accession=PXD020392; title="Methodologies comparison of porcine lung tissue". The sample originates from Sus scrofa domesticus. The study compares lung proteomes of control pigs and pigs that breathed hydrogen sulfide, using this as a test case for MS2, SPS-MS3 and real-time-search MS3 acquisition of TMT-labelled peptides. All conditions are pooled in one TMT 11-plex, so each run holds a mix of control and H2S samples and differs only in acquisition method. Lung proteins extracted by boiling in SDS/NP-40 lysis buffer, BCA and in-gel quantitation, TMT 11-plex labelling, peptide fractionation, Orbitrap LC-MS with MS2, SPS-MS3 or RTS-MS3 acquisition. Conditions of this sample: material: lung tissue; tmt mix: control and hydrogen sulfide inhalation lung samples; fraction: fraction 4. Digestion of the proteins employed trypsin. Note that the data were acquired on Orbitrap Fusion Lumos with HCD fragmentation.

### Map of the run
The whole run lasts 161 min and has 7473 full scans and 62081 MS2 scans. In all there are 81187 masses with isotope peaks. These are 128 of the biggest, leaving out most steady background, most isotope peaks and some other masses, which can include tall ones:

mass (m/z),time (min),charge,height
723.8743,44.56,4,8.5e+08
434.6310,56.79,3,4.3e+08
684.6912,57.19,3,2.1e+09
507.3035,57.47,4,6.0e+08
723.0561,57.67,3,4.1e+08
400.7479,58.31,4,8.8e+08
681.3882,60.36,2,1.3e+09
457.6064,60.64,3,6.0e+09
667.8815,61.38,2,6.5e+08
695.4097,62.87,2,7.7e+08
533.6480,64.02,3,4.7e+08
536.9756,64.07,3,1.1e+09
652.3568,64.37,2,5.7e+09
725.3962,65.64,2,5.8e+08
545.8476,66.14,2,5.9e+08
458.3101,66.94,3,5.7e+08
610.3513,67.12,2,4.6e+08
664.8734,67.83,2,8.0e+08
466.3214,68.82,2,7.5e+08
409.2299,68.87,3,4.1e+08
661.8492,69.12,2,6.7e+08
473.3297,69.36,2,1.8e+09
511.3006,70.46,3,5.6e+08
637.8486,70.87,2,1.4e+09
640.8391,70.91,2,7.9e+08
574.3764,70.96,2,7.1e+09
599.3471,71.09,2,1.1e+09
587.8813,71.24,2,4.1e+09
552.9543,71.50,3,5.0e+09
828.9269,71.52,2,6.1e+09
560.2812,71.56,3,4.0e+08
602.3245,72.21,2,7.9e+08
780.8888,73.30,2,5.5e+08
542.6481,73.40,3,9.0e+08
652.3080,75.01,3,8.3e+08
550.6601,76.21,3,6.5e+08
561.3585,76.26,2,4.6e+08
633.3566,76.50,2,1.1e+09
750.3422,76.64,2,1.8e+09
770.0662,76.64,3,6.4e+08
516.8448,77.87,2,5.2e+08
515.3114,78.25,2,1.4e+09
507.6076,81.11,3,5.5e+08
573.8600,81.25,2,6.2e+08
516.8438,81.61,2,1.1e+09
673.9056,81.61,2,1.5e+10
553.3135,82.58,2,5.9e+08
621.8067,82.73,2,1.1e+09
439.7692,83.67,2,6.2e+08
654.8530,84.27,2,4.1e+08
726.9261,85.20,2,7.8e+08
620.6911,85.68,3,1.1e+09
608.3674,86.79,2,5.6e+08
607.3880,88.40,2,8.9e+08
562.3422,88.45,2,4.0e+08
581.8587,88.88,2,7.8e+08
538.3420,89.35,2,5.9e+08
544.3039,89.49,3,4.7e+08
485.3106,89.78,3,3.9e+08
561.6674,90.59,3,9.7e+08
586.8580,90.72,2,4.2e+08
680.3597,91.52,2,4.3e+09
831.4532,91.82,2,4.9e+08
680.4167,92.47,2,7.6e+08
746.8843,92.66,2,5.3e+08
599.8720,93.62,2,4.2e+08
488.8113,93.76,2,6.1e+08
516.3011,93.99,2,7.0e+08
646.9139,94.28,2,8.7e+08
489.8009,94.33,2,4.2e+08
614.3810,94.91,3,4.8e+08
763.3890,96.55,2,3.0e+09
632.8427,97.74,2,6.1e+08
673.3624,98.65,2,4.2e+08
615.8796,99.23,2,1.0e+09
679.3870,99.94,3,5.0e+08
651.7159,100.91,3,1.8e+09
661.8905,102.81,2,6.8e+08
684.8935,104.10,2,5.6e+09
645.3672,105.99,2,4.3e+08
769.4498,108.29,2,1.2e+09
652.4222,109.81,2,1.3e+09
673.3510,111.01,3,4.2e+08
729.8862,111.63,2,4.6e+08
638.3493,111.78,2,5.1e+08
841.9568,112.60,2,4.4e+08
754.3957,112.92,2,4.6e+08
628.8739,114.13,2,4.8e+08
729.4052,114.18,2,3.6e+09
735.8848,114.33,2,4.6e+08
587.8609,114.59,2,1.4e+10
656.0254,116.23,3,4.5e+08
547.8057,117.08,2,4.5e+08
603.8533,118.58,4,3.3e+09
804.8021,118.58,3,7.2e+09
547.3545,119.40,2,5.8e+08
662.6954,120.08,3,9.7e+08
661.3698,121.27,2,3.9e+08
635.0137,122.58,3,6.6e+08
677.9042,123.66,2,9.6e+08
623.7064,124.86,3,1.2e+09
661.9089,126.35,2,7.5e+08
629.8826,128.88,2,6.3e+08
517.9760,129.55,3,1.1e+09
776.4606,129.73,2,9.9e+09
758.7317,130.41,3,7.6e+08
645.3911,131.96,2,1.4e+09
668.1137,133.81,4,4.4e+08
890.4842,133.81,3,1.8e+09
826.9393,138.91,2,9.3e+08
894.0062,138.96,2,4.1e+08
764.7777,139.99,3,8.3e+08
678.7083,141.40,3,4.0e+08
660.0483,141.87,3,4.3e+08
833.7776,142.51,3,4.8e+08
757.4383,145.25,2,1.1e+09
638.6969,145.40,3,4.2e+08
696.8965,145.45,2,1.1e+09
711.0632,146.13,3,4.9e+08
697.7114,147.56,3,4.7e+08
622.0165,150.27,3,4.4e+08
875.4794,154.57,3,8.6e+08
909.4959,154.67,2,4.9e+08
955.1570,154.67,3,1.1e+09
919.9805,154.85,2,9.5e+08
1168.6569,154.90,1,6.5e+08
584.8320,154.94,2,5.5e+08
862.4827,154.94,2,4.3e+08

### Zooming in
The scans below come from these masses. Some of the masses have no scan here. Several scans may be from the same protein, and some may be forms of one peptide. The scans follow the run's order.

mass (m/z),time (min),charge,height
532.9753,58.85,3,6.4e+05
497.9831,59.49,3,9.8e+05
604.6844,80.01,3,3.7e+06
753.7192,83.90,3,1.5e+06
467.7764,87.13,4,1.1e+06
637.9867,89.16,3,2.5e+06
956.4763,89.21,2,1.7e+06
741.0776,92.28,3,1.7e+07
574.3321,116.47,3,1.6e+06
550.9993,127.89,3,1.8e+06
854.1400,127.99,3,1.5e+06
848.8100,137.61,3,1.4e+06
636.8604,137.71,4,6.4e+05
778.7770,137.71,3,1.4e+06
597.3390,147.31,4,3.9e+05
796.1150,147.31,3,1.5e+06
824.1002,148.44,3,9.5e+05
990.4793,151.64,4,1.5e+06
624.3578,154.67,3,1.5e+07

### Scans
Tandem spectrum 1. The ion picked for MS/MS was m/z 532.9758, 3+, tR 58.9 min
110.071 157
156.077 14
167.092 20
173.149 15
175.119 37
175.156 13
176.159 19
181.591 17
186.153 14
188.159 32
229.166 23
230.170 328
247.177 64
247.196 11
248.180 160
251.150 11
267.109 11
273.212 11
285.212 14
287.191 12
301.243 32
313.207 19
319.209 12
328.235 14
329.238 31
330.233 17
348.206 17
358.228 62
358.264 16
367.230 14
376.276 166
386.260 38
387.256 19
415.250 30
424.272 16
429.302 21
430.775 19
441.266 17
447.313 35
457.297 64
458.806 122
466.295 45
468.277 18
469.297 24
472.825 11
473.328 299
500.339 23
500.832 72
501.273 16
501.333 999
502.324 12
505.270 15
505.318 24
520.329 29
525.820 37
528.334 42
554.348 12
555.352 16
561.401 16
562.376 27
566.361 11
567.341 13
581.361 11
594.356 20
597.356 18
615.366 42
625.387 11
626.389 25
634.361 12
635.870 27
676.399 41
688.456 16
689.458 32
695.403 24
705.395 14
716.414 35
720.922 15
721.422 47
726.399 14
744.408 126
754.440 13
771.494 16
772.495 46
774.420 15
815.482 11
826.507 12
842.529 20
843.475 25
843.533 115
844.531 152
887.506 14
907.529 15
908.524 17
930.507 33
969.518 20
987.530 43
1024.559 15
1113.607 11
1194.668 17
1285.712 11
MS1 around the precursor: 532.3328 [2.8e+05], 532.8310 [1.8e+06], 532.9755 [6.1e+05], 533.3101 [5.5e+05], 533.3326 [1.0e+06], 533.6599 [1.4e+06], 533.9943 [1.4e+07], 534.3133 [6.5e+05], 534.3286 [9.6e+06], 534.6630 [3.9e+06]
Explained peaks: 376.276 y1 +K[+229.1629], 473.328 y2 +P, 754.440 y5 +SGH, 358.228 b1 +[+229.1629]-Q, 415.250 b2 +G, 528.334 b3 +L, 615.366 b4 +S, 744.408 b5 +E, 843.475 b6 +V, 930.507 b7 +S, 987.530 b8 +G, 358.264 y1-H2O, 597.356 b4-H2O, 726.399 b5-H2O, 969.518 b8-H2O, 330.233 a1, 387.256 a2, 500.339 a3, 716.414 a5, 815.482 a6, 110.071 Imm-H, 230.170 whole tag
Plausible peptides:
- [+229.1629]-QGLSEVSGHPK[+229.1629] [0.99]
Source protein: PML-RARA-regulated adapter molecule 1 (PRAM1, A0A4X1VL77)

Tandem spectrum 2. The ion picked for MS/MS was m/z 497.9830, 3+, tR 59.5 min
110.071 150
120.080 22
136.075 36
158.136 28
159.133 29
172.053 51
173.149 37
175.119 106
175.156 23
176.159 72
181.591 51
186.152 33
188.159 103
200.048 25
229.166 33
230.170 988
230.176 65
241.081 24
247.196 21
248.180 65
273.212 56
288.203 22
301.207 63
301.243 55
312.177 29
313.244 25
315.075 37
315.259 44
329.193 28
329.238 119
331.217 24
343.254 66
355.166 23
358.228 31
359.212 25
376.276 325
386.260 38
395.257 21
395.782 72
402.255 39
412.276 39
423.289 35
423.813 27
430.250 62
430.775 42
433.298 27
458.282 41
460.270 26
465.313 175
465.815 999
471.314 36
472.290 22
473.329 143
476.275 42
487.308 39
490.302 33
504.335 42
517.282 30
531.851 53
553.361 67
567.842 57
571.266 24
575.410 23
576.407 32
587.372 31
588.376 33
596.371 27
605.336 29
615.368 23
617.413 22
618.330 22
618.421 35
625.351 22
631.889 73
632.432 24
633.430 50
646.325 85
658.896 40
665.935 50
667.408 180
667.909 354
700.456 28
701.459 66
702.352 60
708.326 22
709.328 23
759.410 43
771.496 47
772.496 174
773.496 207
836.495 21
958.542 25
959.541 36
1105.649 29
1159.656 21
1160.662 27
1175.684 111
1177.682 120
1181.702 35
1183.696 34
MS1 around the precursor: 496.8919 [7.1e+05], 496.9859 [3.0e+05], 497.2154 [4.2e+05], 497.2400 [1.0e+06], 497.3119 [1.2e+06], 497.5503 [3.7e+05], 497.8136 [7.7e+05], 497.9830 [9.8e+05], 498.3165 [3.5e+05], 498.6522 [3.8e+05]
Explained peaks: 376.276 y1 +K[+229.1629], 423.813 y3²⁺ +IK[+229.1629], 531.851 y5²⁺ +SE, 596.371 y6²⁺ +E, 301.207 b1 +[+229.1629]-A, 430.250 b2 +E, 517.282 b3 +S, 646.325 b4 +E, 759.410 b5 +I, 587.372 y6-H2O²⁺, 273.212 a1, 402.255 a2, 618.330 a4, 230.170 whole tag
Plausible peptides:
- [+229.1629]-AESEIK[+229.1629]K[+229.1629] [0.90]
Source protein: Rab GTPase-activating protein 1 (RABGAP1, A0A0B8RTB3)

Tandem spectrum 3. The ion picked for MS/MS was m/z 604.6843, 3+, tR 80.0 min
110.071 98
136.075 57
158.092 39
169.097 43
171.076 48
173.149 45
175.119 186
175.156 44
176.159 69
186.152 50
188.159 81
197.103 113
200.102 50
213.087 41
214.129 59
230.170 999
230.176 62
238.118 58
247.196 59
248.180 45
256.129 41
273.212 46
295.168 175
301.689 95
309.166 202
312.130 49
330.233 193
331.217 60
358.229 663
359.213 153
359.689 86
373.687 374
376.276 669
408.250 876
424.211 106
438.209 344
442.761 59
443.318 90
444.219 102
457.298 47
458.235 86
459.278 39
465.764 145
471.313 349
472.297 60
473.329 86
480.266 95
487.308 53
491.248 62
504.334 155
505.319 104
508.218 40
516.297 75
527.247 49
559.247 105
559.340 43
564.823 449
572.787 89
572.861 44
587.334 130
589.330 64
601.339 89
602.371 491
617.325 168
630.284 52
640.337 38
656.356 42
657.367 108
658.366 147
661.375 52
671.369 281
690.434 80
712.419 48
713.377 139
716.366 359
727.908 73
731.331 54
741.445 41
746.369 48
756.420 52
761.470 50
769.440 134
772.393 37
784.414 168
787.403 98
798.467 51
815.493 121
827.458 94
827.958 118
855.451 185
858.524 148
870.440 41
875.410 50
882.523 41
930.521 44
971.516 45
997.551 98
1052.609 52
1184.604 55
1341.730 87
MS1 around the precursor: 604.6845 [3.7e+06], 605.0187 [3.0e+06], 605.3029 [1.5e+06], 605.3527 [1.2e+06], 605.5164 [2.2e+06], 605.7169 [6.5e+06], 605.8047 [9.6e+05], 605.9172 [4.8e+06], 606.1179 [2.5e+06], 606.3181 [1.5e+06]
Explained peaks: 376.276 y1 +K[+229.1629], 505.319 y2 +E, 602.371 y3 +P, 301.689 y3²⁺, 815.493 y5 +GR, 408.250 y5²⁺, 930.521 y6 +N[+0.9840], 465.764 y6²⁺, 1341.730 y11, 671.369 y11²⁺, 727.908 y12²⁺ +L, 358.229 b1 +[+229.1629]-Q, 471.313 b2 +L, 712.419 b5 +PSG, 769.440 b6 +G, 882.523 b7 +L, 997.551 b8 +N[+0.9840], 487.308 y2-H2O, 741.445 y4-NH3, 798.467 y5-NH3, 330.233 a1, 443.318 a2, 527.247 int. PSGGLN[+0.9840], 230.170 whole tag
Plausible peptides:
- [+229.1629]-QLPSGGLN[+0.9840]GRPEK[+229.1629] [0.99]
Source protein: Geranylgeranyl transferase type-2 subunit beta (A0A8D1U479)

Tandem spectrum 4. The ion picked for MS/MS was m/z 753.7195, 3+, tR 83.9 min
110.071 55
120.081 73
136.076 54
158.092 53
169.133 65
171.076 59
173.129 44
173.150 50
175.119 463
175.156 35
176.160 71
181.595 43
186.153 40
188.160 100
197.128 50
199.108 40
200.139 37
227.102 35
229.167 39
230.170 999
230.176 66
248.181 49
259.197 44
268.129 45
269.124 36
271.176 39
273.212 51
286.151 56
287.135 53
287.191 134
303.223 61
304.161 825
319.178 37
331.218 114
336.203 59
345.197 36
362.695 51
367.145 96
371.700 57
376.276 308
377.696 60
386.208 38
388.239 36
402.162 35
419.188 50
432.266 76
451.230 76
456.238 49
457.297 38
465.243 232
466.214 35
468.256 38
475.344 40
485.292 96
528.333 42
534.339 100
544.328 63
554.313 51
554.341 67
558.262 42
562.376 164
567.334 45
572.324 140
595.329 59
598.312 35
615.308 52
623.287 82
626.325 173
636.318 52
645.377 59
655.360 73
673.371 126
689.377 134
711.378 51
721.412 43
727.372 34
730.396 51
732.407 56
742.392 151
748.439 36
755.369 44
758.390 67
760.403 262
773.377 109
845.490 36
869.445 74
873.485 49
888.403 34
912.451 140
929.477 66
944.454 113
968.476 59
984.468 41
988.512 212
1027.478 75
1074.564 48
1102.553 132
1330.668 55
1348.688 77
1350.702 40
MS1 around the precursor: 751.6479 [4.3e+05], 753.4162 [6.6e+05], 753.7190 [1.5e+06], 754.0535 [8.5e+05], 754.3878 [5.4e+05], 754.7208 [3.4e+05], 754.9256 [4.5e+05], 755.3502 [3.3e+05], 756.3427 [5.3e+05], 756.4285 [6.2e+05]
Explained peaks: 175.119 y1 +R, 304.161 y2 +E, 419.188 y3 +D, 386.208 y6²⁺ +PVR, 929.477 y8 +GT, 465.243 y8²⁺, 636.318 y11²⁺ +NID, 287.191 b1 +[+229.1629]-G, 485.292 b3 +PT, 572.324 b4 +S, 673.371 b5 +T, 760.403 b6 +S, 873.485 b7 +I, 988.512 b8 +D, 1102.553 b9 +N, 1330.668 b11 +ID, 158.092 y1-NH3, 286.151 y2-H2O, 287.135 y2-NH3, 402.162 y3-NH3, 558.262 y4-NH3, 377.696 y6-NH3²⁺, 912.451 y8-NH3, 456.238 y8-H2O²⁺, 1027.478 y9-NH3, 554.313 b4-H2O, 655.360 b5-H2O, 742.392 b6-H2O, 259.197 a1, 457.297 a3, 544.328 a4, 645.377 a5, 732.407 a6, 845.490 a7, 1074.564 a9, 169.133 int. PV-CO, 197.128 int. PV, 199.108 int. PT, 468.256 int. PVRD, 230.170 whole tag
Plausible peptides:
- [+229.1629]-GPTSTSIDNIDGTPVRDER [0.99]
Source protein: Regulation of nuclear pre-mRNA domain-containing protein 2 (RPRD2, A0A4X1SGH1)

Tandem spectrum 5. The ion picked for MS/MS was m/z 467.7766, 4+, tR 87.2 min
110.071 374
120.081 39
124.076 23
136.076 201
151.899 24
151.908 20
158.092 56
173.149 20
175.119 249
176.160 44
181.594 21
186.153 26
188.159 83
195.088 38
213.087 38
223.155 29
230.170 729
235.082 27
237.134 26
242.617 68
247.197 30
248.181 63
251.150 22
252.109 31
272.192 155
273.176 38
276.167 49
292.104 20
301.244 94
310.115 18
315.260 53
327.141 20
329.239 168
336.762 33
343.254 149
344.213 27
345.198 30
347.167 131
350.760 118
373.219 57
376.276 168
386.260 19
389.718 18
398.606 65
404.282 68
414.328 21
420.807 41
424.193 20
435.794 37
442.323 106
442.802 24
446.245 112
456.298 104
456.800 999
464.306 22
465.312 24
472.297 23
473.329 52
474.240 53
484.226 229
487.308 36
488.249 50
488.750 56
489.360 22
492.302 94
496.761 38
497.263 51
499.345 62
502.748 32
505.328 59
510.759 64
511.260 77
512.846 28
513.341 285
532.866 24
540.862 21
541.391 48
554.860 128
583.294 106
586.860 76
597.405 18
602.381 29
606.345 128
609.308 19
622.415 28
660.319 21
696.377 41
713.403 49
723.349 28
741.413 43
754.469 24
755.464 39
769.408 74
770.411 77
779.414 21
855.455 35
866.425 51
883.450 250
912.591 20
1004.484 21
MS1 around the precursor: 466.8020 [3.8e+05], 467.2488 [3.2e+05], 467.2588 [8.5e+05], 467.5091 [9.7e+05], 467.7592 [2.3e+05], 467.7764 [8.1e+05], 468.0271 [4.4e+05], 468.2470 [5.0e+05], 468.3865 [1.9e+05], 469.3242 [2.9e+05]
Explained peaks: 175.119 y1 +R, 347.167 y3 +GD, 484.226 y4 +H, 242.617 y4²⁺, 583.294 y5 +V, 696.377 y6 +I, 343.254 b1 +[+229.1629]-L, 350.760 b2²⁺ +K[+229.1629], 912.591 b4 +PD, 456.800 b4²⁺, 513.341 b5²⁺ +I, 586.860 b6²⁺ +M[+15.9949], 158.092 y1-NH3, 779.414 y7-CH4SO, 315.260 a1, 310.115 int. HGD, 110.071 Imm-H, 230.170 whole tag
Plausible peptides:
- [+229.1629]-LK[+229.1629]PDIM[+15.9949]IVHGDR [0.99]
Source protein: Bifunctional UDP-N-acetylglucosamine 2-epimerase/N-acetylmannosamine kinase (GNE, A0A287BMG4)

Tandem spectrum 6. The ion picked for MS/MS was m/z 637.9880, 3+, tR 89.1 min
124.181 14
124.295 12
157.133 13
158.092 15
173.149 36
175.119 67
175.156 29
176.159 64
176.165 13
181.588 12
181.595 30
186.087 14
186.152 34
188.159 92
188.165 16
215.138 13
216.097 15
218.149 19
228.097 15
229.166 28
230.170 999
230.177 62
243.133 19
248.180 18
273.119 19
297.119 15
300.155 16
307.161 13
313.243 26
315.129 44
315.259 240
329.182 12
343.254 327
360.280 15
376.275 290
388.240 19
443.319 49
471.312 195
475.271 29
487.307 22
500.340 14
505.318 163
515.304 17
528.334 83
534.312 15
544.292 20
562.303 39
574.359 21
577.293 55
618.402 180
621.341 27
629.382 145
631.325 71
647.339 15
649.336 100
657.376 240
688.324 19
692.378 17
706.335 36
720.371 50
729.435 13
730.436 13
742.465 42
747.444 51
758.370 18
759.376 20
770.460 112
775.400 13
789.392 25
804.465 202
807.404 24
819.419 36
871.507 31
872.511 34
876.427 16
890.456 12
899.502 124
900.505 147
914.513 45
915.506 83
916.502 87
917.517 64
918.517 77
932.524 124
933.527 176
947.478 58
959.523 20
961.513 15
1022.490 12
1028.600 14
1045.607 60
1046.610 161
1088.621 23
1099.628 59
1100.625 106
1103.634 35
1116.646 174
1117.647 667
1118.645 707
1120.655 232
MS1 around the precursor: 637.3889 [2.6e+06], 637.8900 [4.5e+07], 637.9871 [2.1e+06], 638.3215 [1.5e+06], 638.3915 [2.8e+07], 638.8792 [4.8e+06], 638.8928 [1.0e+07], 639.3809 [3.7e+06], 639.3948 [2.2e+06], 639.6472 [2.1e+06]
Explained peaks: 175.119 y1 +R, 577.293 y5, 706.335 y6 +E, 819.419 y7 +L, 890.456 y8 +A, 947.478 y9 +G, 388.240 b2 +[+229.1629]-AS, 475.271 b3 +S, 562.303 b4 +S, 649.336 b5 +S, 720.371 b6 +A, 807.404 b7 +S, 1022.490 b10 +SAG, 158.092 y1-NH3, 273.119 y2-NH3, 688.324 y6-H2O, 544.292 b4-H2O, 631.325 b5-H2O, 789.392 b7-H2O, 876.427 b8-H2O, 534.312 a4, 621.341 a5, 692.378 a6, 230.170 whole tag
Plausible peptides:
- [+229.1629]-ASSSSASSAGALESSLDR [0.90]
Source protein: Regulation of nuclear pre-mRNA domain-containing protein 2 (RPRD2, A0A4X1SGH1)

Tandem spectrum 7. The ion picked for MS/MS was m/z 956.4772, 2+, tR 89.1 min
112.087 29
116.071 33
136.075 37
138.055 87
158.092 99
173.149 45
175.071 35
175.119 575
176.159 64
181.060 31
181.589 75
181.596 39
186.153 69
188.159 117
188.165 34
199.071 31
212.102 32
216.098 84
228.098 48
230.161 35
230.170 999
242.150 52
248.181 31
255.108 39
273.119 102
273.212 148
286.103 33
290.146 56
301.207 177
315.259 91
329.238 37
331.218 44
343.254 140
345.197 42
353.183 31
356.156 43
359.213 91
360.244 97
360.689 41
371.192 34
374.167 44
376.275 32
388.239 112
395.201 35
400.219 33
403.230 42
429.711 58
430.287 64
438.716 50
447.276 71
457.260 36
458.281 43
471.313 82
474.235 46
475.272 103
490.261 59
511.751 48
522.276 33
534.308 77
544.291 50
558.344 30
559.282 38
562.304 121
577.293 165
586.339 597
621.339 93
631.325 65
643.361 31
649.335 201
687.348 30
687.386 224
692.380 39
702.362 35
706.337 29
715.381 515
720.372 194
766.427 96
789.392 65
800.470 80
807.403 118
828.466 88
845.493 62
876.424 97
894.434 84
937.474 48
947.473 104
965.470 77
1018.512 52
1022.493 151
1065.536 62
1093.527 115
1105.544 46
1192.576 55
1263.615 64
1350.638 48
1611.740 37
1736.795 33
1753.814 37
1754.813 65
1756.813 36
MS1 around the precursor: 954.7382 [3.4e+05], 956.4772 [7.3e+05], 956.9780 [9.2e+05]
The same neutral mass as scan 6, in a different charge state and at about the same time. Shared peaks include scan 6's b5, b6, b7, b10, y1, y5, y6 and y9.
Explained peaks: 175.119 y1 +R, 290.146 y2 +D, 403.230 y3 +L, 490.261 y4 +S, 577.293 y5 +S, 706.337 y6 +E, 947.473 y9 +GAL, 1018.512 y10 +A, 1105.544 y11 +S, 1192.576 y12 +S, 1263.615 y13 +A, 1350.638 y14 +S, 1611.740 y17 +SSS, 301.207 b1 +[+229.1629]-A, 388.239 b2 +S, 475.272 b3 +S, 562.304 b4 +S, 649.335 b5 +S, 720.372 b6 +A, 807.403 b7 +S, 894.434 b8 +S, 965.470 b9 +A, 1022.493 b10 +G, 1093.527 b11 +A, 158.092 y1-NH3, 273.119 y2-NH3, 559.282 y5-H2O, 457.260 b3-H2O, 544.291 b4-H2O, 631.325 b5-H2O, 702.362 b6-H2O, 789.392 b7-H2O, 876.424 b8-H2O, 273.212 a1, 360.244 a2, 447.276 a3, 534.308 a4, 621.339 a5, 692.380 a6, 937.474 a9, 1065.536 a11, 175.071 int. SS, 216.098 int. SAG, 242.150 int. GAL, 371.192 int. GALE, 112.087 Imm-R-NH3, 230.170 whole tag
Plausible peptides:
- [+229.1629]-ASSSSASSAGALESSLDR [0.99]
Source protein: Regulation of nuclear pre-mRNA domain-containing protein 2 (RPRD2, A0A4X1SGH1)

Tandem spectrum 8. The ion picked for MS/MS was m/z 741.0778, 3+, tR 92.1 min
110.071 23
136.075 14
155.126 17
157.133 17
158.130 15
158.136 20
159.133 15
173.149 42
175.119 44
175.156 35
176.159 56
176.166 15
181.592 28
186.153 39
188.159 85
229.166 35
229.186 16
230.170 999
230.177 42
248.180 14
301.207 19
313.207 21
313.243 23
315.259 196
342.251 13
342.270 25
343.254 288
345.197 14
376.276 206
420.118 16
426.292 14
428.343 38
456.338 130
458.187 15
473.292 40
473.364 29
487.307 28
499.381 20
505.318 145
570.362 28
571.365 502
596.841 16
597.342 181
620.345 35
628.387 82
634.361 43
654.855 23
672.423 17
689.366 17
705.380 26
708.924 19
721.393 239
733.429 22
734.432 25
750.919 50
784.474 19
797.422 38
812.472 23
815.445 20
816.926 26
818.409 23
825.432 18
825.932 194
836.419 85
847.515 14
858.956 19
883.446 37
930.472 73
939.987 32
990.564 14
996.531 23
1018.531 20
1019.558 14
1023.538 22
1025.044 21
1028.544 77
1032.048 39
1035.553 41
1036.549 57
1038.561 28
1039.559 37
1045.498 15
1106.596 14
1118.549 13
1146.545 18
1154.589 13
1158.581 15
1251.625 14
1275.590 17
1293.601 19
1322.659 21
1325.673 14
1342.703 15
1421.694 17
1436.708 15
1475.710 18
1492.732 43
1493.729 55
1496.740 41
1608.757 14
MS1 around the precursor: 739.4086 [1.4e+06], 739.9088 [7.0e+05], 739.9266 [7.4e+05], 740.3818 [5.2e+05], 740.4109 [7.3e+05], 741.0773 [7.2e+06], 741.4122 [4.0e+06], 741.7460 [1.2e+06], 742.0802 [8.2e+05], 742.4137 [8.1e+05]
Explained peaks: 376.276 y1 +K[+229.1629], 505.318 y2 +E, 634.361 y3 +E, 721.393 y4 +S, 836.419 y5 +D, 597.342 y6²⁺ +K[+229.1629], 654.855 y7²⁺ +D, 705.380 y8²⁺ +T, 797.422 y10²⁺ +PS, 825.932 y11²⁺ +G, 883.446 y12²⁺ +D, 939.987 y13²⁺ +L, 343.254 b1 +[+229.1629]-L, 456.338 b2 +L, 571.365 b3 +D, 628.387 b4 +G, 812.472 b6 +PS, 1028.544 b8 +TD, 750.919 b10²⁺ +K[+229.1629]D, 858.956 b12²⁺ +SE, 487.307 y2-H2O, 818.409 y5-H2O, 816.926 y11-H2O²⁺, 315.259 a1, 428.343 a2, 784.474 a6, 473.292 int. DK[+229.1629], 689.366 int. TDK[+229.1629]D, 230.170 whole tag
Plausible peptides:
- [+229.1629]-LLDGPSTDK[+229.1629]DSEEK[+229.1629] [0.99]
Source protein: Transcription elongation factor (TCEA1, A0A287A2F9)

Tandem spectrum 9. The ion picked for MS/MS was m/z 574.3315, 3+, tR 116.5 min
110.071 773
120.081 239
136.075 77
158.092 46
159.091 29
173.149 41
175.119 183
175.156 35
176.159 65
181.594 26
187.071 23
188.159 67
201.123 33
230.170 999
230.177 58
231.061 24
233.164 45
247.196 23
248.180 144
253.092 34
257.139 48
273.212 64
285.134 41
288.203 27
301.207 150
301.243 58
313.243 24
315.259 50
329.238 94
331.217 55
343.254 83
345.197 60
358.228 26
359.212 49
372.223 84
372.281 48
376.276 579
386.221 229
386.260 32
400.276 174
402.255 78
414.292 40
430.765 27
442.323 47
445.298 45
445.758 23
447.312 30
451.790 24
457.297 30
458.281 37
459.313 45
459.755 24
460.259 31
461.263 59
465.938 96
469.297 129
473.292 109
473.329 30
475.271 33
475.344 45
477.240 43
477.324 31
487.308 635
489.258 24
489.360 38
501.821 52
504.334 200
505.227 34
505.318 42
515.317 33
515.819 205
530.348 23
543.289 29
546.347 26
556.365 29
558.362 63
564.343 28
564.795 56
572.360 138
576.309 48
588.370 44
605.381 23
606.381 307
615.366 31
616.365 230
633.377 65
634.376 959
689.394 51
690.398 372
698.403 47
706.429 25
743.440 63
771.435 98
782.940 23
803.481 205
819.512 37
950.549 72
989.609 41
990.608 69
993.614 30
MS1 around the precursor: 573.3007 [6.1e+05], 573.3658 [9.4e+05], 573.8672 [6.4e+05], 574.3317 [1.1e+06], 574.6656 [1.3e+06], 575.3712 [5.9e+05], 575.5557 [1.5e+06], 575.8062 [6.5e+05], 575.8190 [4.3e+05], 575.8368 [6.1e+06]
Explained peaks: 376.276 y1 +K[+229.1629], 504.334 y2 +Q, 633.377 y3 +E, 690.398 y4 +G, 803.481 y5 +L, 950.549 y6 +F, 301.207 b1 +[+229.1629]-A, 400.276 b2 +V, 487.308 b3 +S, 634.376 b4 +F, 771.435 b5 +H, 386.221 b5²⁺, 459.755 b6²⁺ +F, 615.366 y3-H2O, 469.297 b3-H2O, 616.365 b4-H2O, 273.212 a1, 372.281 a2, 459.313 a3, 606.381 a4, 743.440 a5, 187.071 int. GE, 257.139 int. FH-CO, 285.134 int. FH, 110.071 Imm-H, 120.081 Imm-F, 230.170 whole tag
Plausible peptides:
- [+229.1629]-AVSFHFLGEQK[+229.1629] [0.99]
Source protein: DNA polymerase (A0A4X1VUK5)

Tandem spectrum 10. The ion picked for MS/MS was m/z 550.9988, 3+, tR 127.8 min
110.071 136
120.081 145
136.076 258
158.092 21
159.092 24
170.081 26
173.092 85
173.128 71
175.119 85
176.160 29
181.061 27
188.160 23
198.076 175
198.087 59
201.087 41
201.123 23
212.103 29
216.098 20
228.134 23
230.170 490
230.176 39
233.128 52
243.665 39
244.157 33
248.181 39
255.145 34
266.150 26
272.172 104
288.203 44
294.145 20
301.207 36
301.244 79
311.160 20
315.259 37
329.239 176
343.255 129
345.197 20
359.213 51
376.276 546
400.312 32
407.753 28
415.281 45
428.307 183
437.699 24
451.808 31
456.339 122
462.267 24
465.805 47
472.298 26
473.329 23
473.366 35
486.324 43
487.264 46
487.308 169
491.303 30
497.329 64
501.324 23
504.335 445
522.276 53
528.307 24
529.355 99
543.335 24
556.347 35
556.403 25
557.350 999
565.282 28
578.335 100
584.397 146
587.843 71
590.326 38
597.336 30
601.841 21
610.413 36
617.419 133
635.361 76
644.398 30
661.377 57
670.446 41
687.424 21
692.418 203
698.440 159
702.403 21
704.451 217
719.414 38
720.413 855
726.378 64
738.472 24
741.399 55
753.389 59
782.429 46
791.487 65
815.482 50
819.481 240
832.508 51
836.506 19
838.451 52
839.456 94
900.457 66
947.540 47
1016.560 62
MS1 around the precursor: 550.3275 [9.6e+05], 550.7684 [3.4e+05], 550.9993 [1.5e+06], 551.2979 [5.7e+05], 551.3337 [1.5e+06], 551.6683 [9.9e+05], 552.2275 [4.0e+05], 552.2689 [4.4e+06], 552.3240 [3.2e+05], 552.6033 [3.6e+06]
Explained peaks: 376.276 y1 +K[+229.1629], 504.335 y2 +Q, 617.419 y3 +L, 704.451 y4 +S, 832.508 y5 +Q, 329.239 b1 +[+229.1629]-V, 428.307 b2 +V, 557.350 b3 +E, 720.413 b4 +Y, 819.481 b5 +V, 947.540 b6 +Q, 486.324 y2-H2O, 487.308 y2-NH3, 244.157 y2-NH3²⁺, 687.424 y4-NH3, 815.482 y5-NH3, 407.753 y5-H2O²⁺, 702.403 b4-H2O, 1016.560 b7-H2O, 301.244 a1, 400.312 a2, 529.355 a3, 692.418 a4, 791.487 a5, 173.128 int. SL-CO, 198.087 int. QS-H2O, 201.123 int. SL, 216.098 int. QS, 228.134 int. VQ, 136.076 Imm-Y, 230.170 whole tag
Plausible peptides:
- [+229.1629]-VVEYVQSLQK[+229.1629] [0.99]
Source protein: Geranylgeranyl transferase type-2 subunit beta (A0A8D1U479)

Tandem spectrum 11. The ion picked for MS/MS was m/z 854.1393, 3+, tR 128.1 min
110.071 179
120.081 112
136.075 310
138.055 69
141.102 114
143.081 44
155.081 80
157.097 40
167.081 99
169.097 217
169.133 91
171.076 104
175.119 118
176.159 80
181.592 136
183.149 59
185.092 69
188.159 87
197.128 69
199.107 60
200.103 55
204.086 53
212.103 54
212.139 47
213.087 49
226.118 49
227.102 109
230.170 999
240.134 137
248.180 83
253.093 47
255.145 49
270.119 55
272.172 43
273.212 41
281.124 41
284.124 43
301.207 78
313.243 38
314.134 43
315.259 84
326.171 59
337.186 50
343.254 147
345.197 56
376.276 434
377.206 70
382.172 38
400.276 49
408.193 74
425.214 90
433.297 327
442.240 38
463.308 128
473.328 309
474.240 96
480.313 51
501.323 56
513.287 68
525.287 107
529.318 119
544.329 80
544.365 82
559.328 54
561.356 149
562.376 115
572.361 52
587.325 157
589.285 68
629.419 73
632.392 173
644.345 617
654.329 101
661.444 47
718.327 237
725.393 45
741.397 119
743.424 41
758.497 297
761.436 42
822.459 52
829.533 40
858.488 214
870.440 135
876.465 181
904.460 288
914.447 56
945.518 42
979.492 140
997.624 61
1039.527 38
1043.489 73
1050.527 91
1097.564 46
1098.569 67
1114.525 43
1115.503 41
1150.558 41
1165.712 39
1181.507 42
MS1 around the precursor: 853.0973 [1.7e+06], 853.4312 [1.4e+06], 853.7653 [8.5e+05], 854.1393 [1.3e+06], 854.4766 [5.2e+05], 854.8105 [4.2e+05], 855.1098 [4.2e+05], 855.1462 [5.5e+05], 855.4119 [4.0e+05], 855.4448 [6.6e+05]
Explained peaks: 376.276 y1 +K[+229.1629], 463.308 y2 +S, 562.376 y3 +V, 661.444 y4 +V, 758.497 y5 +P, 829.533 y6 +A, 997.624 y8 +PA, 1165.712 y10 +PA, 377.206 b1 +[+229.1629]-M[+15.9949], 589.285 b3 +PD, 718.327 b4 +E, 914.447 b6 +PV, 1043.489 b7 +E, 1114.525 b8 +A, 544.365 y3-H2O, 525.287 b3-CH4SO, 654.329 b4-CH4SO, 979.492 b7-CH4SO, 1050.527 b8-CH4SO, 230.170 whole tag
Plausible peptides:
- [+229.1629]-M[+15.9949]PDEPVEAPALPAPAAPVVSK[+229.1629] [0.99]
Source protein: Bromodomain-containing protein 2 (A0A8D1PNE7)

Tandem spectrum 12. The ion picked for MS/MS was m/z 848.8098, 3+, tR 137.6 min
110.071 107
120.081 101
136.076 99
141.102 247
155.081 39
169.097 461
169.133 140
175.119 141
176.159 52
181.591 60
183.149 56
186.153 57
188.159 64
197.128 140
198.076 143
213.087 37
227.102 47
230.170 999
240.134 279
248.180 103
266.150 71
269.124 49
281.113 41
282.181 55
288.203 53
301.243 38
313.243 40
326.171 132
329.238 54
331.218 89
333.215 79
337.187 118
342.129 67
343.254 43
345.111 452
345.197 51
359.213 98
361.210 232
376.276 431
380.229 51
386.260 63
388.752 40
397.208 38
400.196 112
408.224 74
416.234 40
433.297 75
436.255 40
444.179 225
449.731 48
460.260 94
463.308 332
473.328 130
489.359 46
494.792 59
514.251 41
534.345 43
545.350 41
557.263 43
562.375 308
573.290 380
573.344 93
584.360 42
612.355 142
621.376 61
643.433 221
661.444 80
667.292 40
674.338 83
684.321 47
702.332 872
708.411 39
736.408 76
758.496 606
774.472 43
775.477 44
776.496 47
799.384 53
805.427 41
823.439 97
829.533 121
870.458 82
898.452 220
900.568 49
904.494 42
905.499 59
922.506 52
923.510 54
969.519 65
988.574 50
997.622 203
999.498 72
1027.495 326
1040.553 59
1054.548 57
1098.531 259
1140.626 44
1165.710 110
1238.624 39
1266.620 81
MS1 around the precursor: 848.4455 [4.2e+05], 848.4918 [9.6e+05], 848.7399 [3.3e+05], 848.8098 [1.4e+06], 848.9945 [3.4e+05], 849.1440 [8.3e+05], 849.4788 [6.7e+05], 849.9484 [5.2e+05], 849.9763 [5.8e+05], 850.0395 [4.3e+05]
Compared with scan 11, this peptide measures about 15.99 Da lighter. Shared peaks include that scan's y1, y2, y3, y4, y5, y6, y8 and y10. Moved by the same mass: scan 11's b1 to 361.210, b3 to 573.290, b4 to 702.332, b6 to 898.452, b7 to 1027.495.
Explained peaks: 376.276 y1 +K[+229.1629], 463.308 y2 +S, 562.375 y3 +V, 661.444 y4 +V, 758.496 y5 +P, 829.533 y6 +A, 900.568 y7 +A, 997.622 y8 +P, 1165.710 y10 +PA, 361.210 b1 +[+229.1629]-M, 573.290 b3 +PD, 702.332 b4 +E, 799.384 b5 +P, 898.452 b6 +V, 1027.495 b7 +E, 1098.531 b8 +A, 1266.620 b10 +PA, 545.350 y3-NH3, 643.433 y4-H2O, 684.321 b4-H2O, 333.215 a1, 674.338 a4, 870.458 a6, 999.498 a7, 1238.624 a10, 240.134 int. APA, 266.150 int. PAP, 282.181 int. PAL, 326.171 int. EPV, 337.187 int. PAPA, 342.129 int. PDE, 397.208 int. PVEA, 408.224 int. PAPAA, 436.255 int. PAAPV, 667.292 int. PDEPVE, 230.170 whole tag
Plausible peptides:
- [+229.1629]-MPDEPVEAPALPAPAAPVVSK[+229.1629] [0.99]
Source protein: Bromodomain-containing protein 2 (A0A8D1PNE7)
Probably co-isolated: [+229.1629]-ETLYSVMPGLK[+229.1629], 2+, precursor 848.49. Ions: 460.260 b2, 489.359 y2, 573.344 b3, 736.408 b4, 774.472 y5, 823.439 b5, 922.506 b6

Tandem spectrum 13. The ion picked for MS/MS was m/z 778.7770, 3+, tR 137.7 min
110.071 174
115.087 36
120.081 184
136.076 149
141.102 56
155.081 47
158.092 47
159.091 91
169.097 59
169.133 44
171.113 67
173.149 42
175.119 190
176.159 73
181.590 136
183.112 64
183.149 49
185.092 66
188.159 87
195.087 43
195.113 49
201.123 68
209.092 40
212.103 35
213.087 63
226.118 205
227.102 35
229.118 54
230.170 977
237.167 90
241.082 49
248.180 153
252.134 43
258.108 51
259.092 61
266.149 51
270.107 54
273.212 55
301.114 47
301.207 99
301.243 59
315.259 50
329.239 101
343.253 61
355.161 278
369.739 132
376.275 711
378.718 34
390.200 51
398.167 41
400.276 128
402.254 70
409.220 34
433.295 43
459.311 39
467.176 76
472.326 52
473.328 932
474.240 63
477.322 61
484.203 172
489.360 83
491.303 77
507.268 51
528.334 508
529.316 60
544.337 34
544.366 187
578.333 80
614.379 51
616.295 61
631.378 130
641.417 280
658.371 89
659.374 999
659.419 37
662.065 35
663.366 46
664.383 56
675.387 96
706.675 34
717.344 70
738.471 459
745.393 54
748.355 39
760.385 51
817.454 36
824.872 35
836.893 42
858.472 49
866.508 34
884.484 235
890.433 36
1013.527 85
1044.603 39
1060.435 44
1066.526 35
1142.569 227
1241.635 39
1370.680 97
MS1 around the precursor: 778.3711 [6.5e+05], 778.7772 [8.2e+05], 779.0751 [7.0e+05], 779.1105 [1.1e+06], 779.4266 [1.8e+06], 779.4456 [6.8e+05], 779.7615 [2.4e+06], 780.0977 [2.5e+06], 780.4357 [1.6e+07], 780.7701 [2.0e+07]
Explained peaks: 376.275 y1 +K[+229.1629], 473.328 y2 +P, 237.167 y2²⁺, 544.366 y3 +A, 641.417 y4 +P, 738.471 y5 +P, 369.739 y5²⁺, 329.239 b1 +[+229.1629]-V, 400.276 b2 +A, 528.334 b3 +Q, 659.374 b4 +M, 884.484 b6 +PQ, 1013.527 b7 +E, 1142.569 b8 +E, 1241.635 b9 +V, 1370.680 b10 +E, 301.243 a1, 631.378 a4, 141.102 int. PA-CO, 169.097 int. PA, 195.113 int. PP, 201.123 int. EV-CO, 226.118 int. PQ, 229.118 int. EV, 241.082 int. EE-H2O, 258.108 int. QE, 259.092 int. EE, 266.149 int. PPA, 355.161 int. PQE, 484.203 int. PQEE, 230.170 whole tag
Plausible peptides:
- [+229.1629]-VAQMPQEEVELLPPAPK[+229.1629] [0.99]
Source protein: Bromodomain-containing protein 2 (A0A8D1PNE7)

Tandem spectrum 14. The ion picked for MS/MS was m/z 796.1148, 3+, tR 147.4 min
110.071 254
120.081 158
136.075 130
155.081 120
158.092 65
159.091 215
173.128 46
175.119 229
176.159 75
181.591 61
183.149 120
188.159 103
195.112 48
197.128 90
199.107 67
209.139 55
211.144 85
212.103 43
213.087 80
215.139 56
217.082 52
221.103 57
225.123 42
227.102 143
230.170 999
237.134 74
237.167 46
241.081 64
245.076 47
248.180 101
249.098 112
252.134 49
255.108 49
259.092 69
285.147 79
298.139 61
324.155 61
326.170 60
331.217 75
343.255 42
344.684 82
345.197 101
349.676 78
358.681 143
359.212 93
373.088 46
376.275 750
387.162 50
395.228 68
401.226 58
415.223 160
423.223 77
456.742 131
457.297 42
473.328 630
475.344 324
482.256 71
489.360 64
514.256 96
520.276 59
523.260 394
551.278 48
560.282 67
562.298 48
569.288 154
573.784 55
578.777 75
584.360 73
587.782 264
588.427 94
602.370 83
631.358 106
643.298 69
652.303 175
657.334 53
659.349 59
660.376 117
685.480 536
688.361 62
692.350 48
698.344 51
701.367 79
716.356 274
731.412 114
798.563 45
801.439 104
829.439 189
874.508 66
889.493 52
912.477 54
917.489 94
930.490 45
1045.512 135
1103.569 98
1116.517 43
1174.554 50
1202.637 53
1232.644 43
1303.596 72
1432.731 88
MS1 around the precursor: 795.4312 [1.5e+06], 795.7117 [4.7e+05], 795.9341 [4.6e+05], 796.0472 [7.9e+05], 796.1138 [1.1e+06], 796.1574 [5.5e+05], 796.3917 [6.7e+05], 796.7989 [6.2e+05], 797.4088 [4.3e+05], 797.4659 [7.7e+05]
Explained peaks: 376.275 y1 +K[+229.1629], 475.344 y2 +V, 588.427 y3 +I, 685.480 y4 +P, 798.563 y5 +L, 345.197 b1 +[+229.1629]-D, 482.256 b2 +H, 569.288 b3 +S, 285.147 b3²⁺, 716.356 b4 +F, 358.681 b4²⁺, 829.439 b5 +L, 415.223 b5²⁺, 930.490 b6 +T, 1045.512 b7 +D, 523.260 b7²⁺, 1174.554 b8 +E, 587.782 b8²⁺, 1303.596 b9 +E, 652.303 b9²⁺, 551.278 b3-H2O, 698.344 b4-H2O, 349.676 b4-H2O²⁺, 912.477 b6-H2O, 456.742 b6-H2O²⁺, 514.256 b7-H2O²⁺, 578.777 b8-H2O²⁺, 643.298 b9-H2O²⁺, 688.361 a4, 801.439 a5, 183.149 int. LP-CO, 197.128 int. LT-H2O, 211.144 int. LP, 215.139 int. LT, 217.082 int. TD, 241.081 int. EE-H2O, 245.076 int. DE, 259.092 int. EE, 110.071 Imm-H, 120.081 Imm-F, 230.170 whole tag
Plausible peptides:
- [+229.1629]-DHSFLTDEELTALPIVK[+229.1629] [0.99]
Source protein: Tyrosine-protein phosphatase non-receptor type 13 (PTPN13, A0A8D1D2N8)

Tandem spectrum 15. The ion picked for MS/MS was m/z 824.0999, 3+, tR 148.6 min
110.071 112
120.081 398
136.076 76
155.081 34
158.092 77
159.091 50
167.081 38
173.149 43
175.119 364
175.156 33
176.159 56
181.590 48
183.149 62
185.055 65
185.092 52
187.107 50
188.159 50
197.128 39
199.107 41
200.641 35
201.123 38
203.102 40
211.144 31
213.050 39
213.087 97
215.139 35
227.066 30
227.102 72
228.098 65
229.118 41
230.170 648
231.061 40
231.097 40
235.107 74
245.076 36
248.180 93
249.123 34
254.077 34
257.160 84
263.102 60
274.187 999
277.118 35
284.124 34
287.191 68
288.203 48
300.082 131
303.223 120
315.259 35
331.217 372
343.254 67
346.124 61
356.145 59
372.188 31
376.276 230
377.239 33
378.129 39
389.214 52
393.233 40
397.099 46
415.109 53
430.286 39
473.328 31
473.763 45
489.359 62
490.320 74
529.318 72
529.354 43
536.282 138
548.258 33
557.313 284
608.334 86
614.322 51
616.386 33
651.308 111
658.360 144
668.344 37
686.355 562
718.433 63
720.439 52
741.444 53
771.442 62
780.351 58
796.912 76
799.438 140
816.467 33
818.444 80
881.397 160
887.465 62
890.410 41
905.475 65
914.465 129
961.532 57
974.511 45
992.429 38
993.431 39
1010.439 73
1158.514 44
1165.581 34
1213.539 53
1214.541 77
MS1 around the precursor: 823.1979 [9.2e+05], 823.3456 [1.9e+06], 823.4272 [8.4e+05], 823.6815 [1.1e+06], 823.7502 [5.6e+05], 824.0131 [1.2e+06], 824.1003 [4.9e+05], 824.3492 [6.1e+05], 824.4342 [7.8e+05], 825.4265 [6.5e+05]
Explained peaks: 175.119 y1 +R, 287.191 y5²⁺, 720.439 y6 +F, 1165.581 y10, 343.254 b1 +[+229.1629]-I, 430.286 b2 +S, 529.354 b3 +V, 616.386 b4 +S, 818.444 b6 +SD, 905.475 b7 +S, 158.092 y1-NH3, 887.465 b7-H2O, 315.259 a1, 120.081 Imm-F, 230.170 whole tag
Plausible peptides:
- [+229.1629]-ISVSSDSVSTLNSEDFVLVSR [0.95]
Source protein: Rab GTPase-activating protein 1 (RABGAP1, A0A0B8RTB3)

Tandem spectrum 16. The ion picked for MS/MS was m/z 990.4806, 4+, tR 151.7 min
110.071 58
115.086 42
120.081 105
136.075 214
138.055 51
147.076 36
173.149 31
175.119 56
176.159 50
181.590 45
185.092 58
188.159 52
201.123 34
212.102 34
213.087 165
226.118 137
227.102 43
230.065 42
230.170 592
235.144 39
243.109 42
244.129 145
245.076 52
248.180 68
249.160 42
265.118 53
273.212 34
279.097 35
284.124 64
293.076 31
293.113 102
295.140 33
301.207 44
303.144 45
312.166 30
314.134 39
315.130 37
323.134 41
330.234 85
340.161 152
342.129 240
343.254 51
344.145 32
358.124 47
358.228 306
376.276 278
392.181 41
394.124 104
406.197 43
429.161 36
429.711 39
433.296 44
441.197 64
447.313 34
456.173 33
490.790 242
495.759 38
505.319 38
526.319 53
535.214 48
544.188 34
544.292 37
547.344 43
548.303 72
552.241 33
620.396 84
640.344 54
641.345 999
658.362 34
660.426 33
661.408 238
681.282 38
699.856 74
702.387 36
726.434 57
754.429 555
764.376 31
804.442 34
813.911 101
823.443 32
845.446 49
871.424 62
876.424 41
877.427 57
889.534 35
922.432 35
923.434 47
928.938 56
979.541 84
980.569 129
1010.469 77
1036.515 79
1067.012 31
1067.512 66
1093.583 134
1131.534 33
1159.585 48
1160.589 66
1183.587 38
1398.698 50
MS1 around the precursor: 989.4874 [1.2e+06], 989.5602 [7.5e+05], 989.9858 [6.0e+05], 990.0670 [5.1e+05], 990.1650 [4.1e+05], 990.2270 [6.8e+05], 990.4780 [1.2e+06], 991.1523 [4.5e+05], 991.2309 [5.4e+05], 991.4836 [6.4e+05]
Explained peaks: 376.276 y1 +K[+229.1629], 661.408 y4 +PST, 980.569 y6 +YR, 490.790 y6²⁺, 548.303 y7²⁺ +D, 1398.698 y10 +STD, 699.856 y10²⁺, 764.376 y11²⁺ +E, 813.911 y12²⁺ +V, 871.424 y13²⁺ +D, 928.938 y14²⁺ +D, 1010.469 y15²⁺ +Y, 1067.012 y16²⁺ +L, 1131.534 y17²⁺ +E, 358.228 b1 +[+229.1629]-Q, 526.319 b3 +PA, 641.345 b4 +D, 754.429 b5 +I, 979.541 b7 +PQ, 1093.583 b8 +N, 330.234 a1, 726.434 a5, 185.092 int. PS, 212.102 int. NP, 213.087 int. PD, 226.118 int. PQ, 243.109 int. QN, 245.076 int. DE, 265.118 int. YE-CO, 279.097 int. YD, 284.124 int. PAD, 293.113 int. YE, 340.161 int. PQN, 342.129 int. PDE, 344.145 int. DEV, 392.181 int. EVY, 394.124 int. YDD, 406.197 int. YEL, 441.197 int. PDEV, 456.173 int. NPDE, 552.241 int. PQNPD, 681.282 int. PQNPDE, 136.075 Imm-Y, 230.170 whole tag, 1067.512 y16²⁺ 13C
Plausible peptides:
- [+229.1629]-QPADIPQNPDEVYELYDDVESTDDYRPSTK[+229.1629] at M+1 [0.99]
Source protein: PML-RARA-regulated adapter molecule 1 (PRAM1, A0A4X1VL77)

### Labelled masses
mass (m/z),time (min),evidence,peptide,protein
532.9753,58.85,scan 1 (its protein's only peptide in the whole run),[+229.1629]-QGLSEVSGHPK[+229.1629],PRAM1 (rests on one peptide)
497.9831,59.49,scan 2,[+229.1629]-AESEIK[+229.1629]K[+229.1629],RABGAP1
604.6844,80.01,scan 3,[+229.1629]-QLPSGGLN[+0.9840]GRPEK[+229.1629],Geranylgeranyl transferase type-2 subunit beta (A0A8D1U479)
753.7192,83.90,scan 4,[+229.1629]-GPTSTSIDNIDGTPVRDER,RPRD2
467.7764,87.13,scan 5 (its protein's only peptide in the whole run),[+229.1629]-LK[+229.1629]PDIM[+15.9949]IVHGDR,GNE (rests on one peptide)
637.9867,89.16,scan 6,[+229.1629]-ASSSSASSAGALESSLDR,RPRD2
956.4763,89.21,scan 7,[+229.1629]-ASSSSASSAGALESSLDR,RPRD2
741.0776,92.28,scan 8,[+229.1629]-LLDGPSTDK[+229.1629]DSEEK[+229.1629],TCEA1
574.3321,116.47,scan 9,[+229.1629]-AVSFHFLGEQK[+229.1629],DNA polymerase (A0A4X1VUK5)
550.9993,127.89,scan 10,[+229.1629]-VVEYVQSLQK[+229.1629],Geranylgeranyl transferase type-2 subunit beta (A0A8D1U479)
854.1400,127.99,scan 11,[+229.1629]-M[+15.9949]PDEPVEAPALPAPAAPVVSK[+229.1629],Bromodomain-containing protein 2 (A0A8D1PNE7)
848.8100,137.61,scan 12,[+229.1629]-MPDEPVEAPALPAPAAPVVSK[+229.1629],Bromodomain-containing protein 2 (A0A8D1PNE7)
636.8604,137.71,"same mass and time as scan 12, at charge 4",[+229.1629]-MPDEPVEAPALPAPAAPVVSK[+229.1629],Bromodomain-containing protein 2 (A0A8D1PNE7)
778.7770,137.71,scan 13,[+229.1629]-VAQMPQEEVELLPPAPK[+229.1629],Bromodomain-containing protein 2 (A0A8D1PNE7)
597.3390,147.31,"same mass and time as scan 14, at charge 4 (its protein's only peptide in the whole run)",[+229.1629]-DHSFLTDEELTALPIVK[+229.1629],PTPN13 (rests on one peptide)
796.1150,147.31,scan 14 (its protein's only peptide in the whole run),[+229.1629]-DHSFLTDEELTALPIVK[+229.1629],PTPN13 (rests on one peptide)
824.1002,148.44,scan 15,[+229.1629]-ISVSSDSVSTLNSEDFVLVSR,RABGAP1
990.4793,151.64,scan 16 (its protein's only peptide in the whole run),[+229.1629]-QPADIPQNPDEVYELYDDVESTDDYRPSTK[+229.1629] at M+1,PRAM1 (rests on one peptide)
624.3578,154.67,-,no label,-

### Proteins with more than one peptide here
- Scans 1 and 16: 2 peptides of PML-RARA-regulated adapter molecule 1 (PRAM1, A0A4X1VL77). These scans cover residues 249-259 and 515-544 of its 726 residues.
- Scans 2 and 15: 2 peptides of Rab GTPase-activating protein 1 (RABGAP1, A0A0B8RTB3). These scans cover residues 10-30 and 923-929 of its 1069 residues.
- Scans 3 and 10: 2 peptides of Geranylgeranyl transferase type-2 subunit beta (A0A8D1U479). These scans cover residues 119-128 and 223-235 of its 365 residues.
- Scans 4, 6 and 7: 2 peptides of Regulation of nuclear pre-mRNA domain-containing protein 2 (RPRD2, A0A4X1SGH1). These scans cover residues 12-29 and 712-730 of its 1459 residues.
- Scans 11, 12 and 13: 2 peptides of Bromodomain-containing protein 2 (A0A8D1PNE7). These scans cover residues 137-153 and 415-435 of its 726 residues.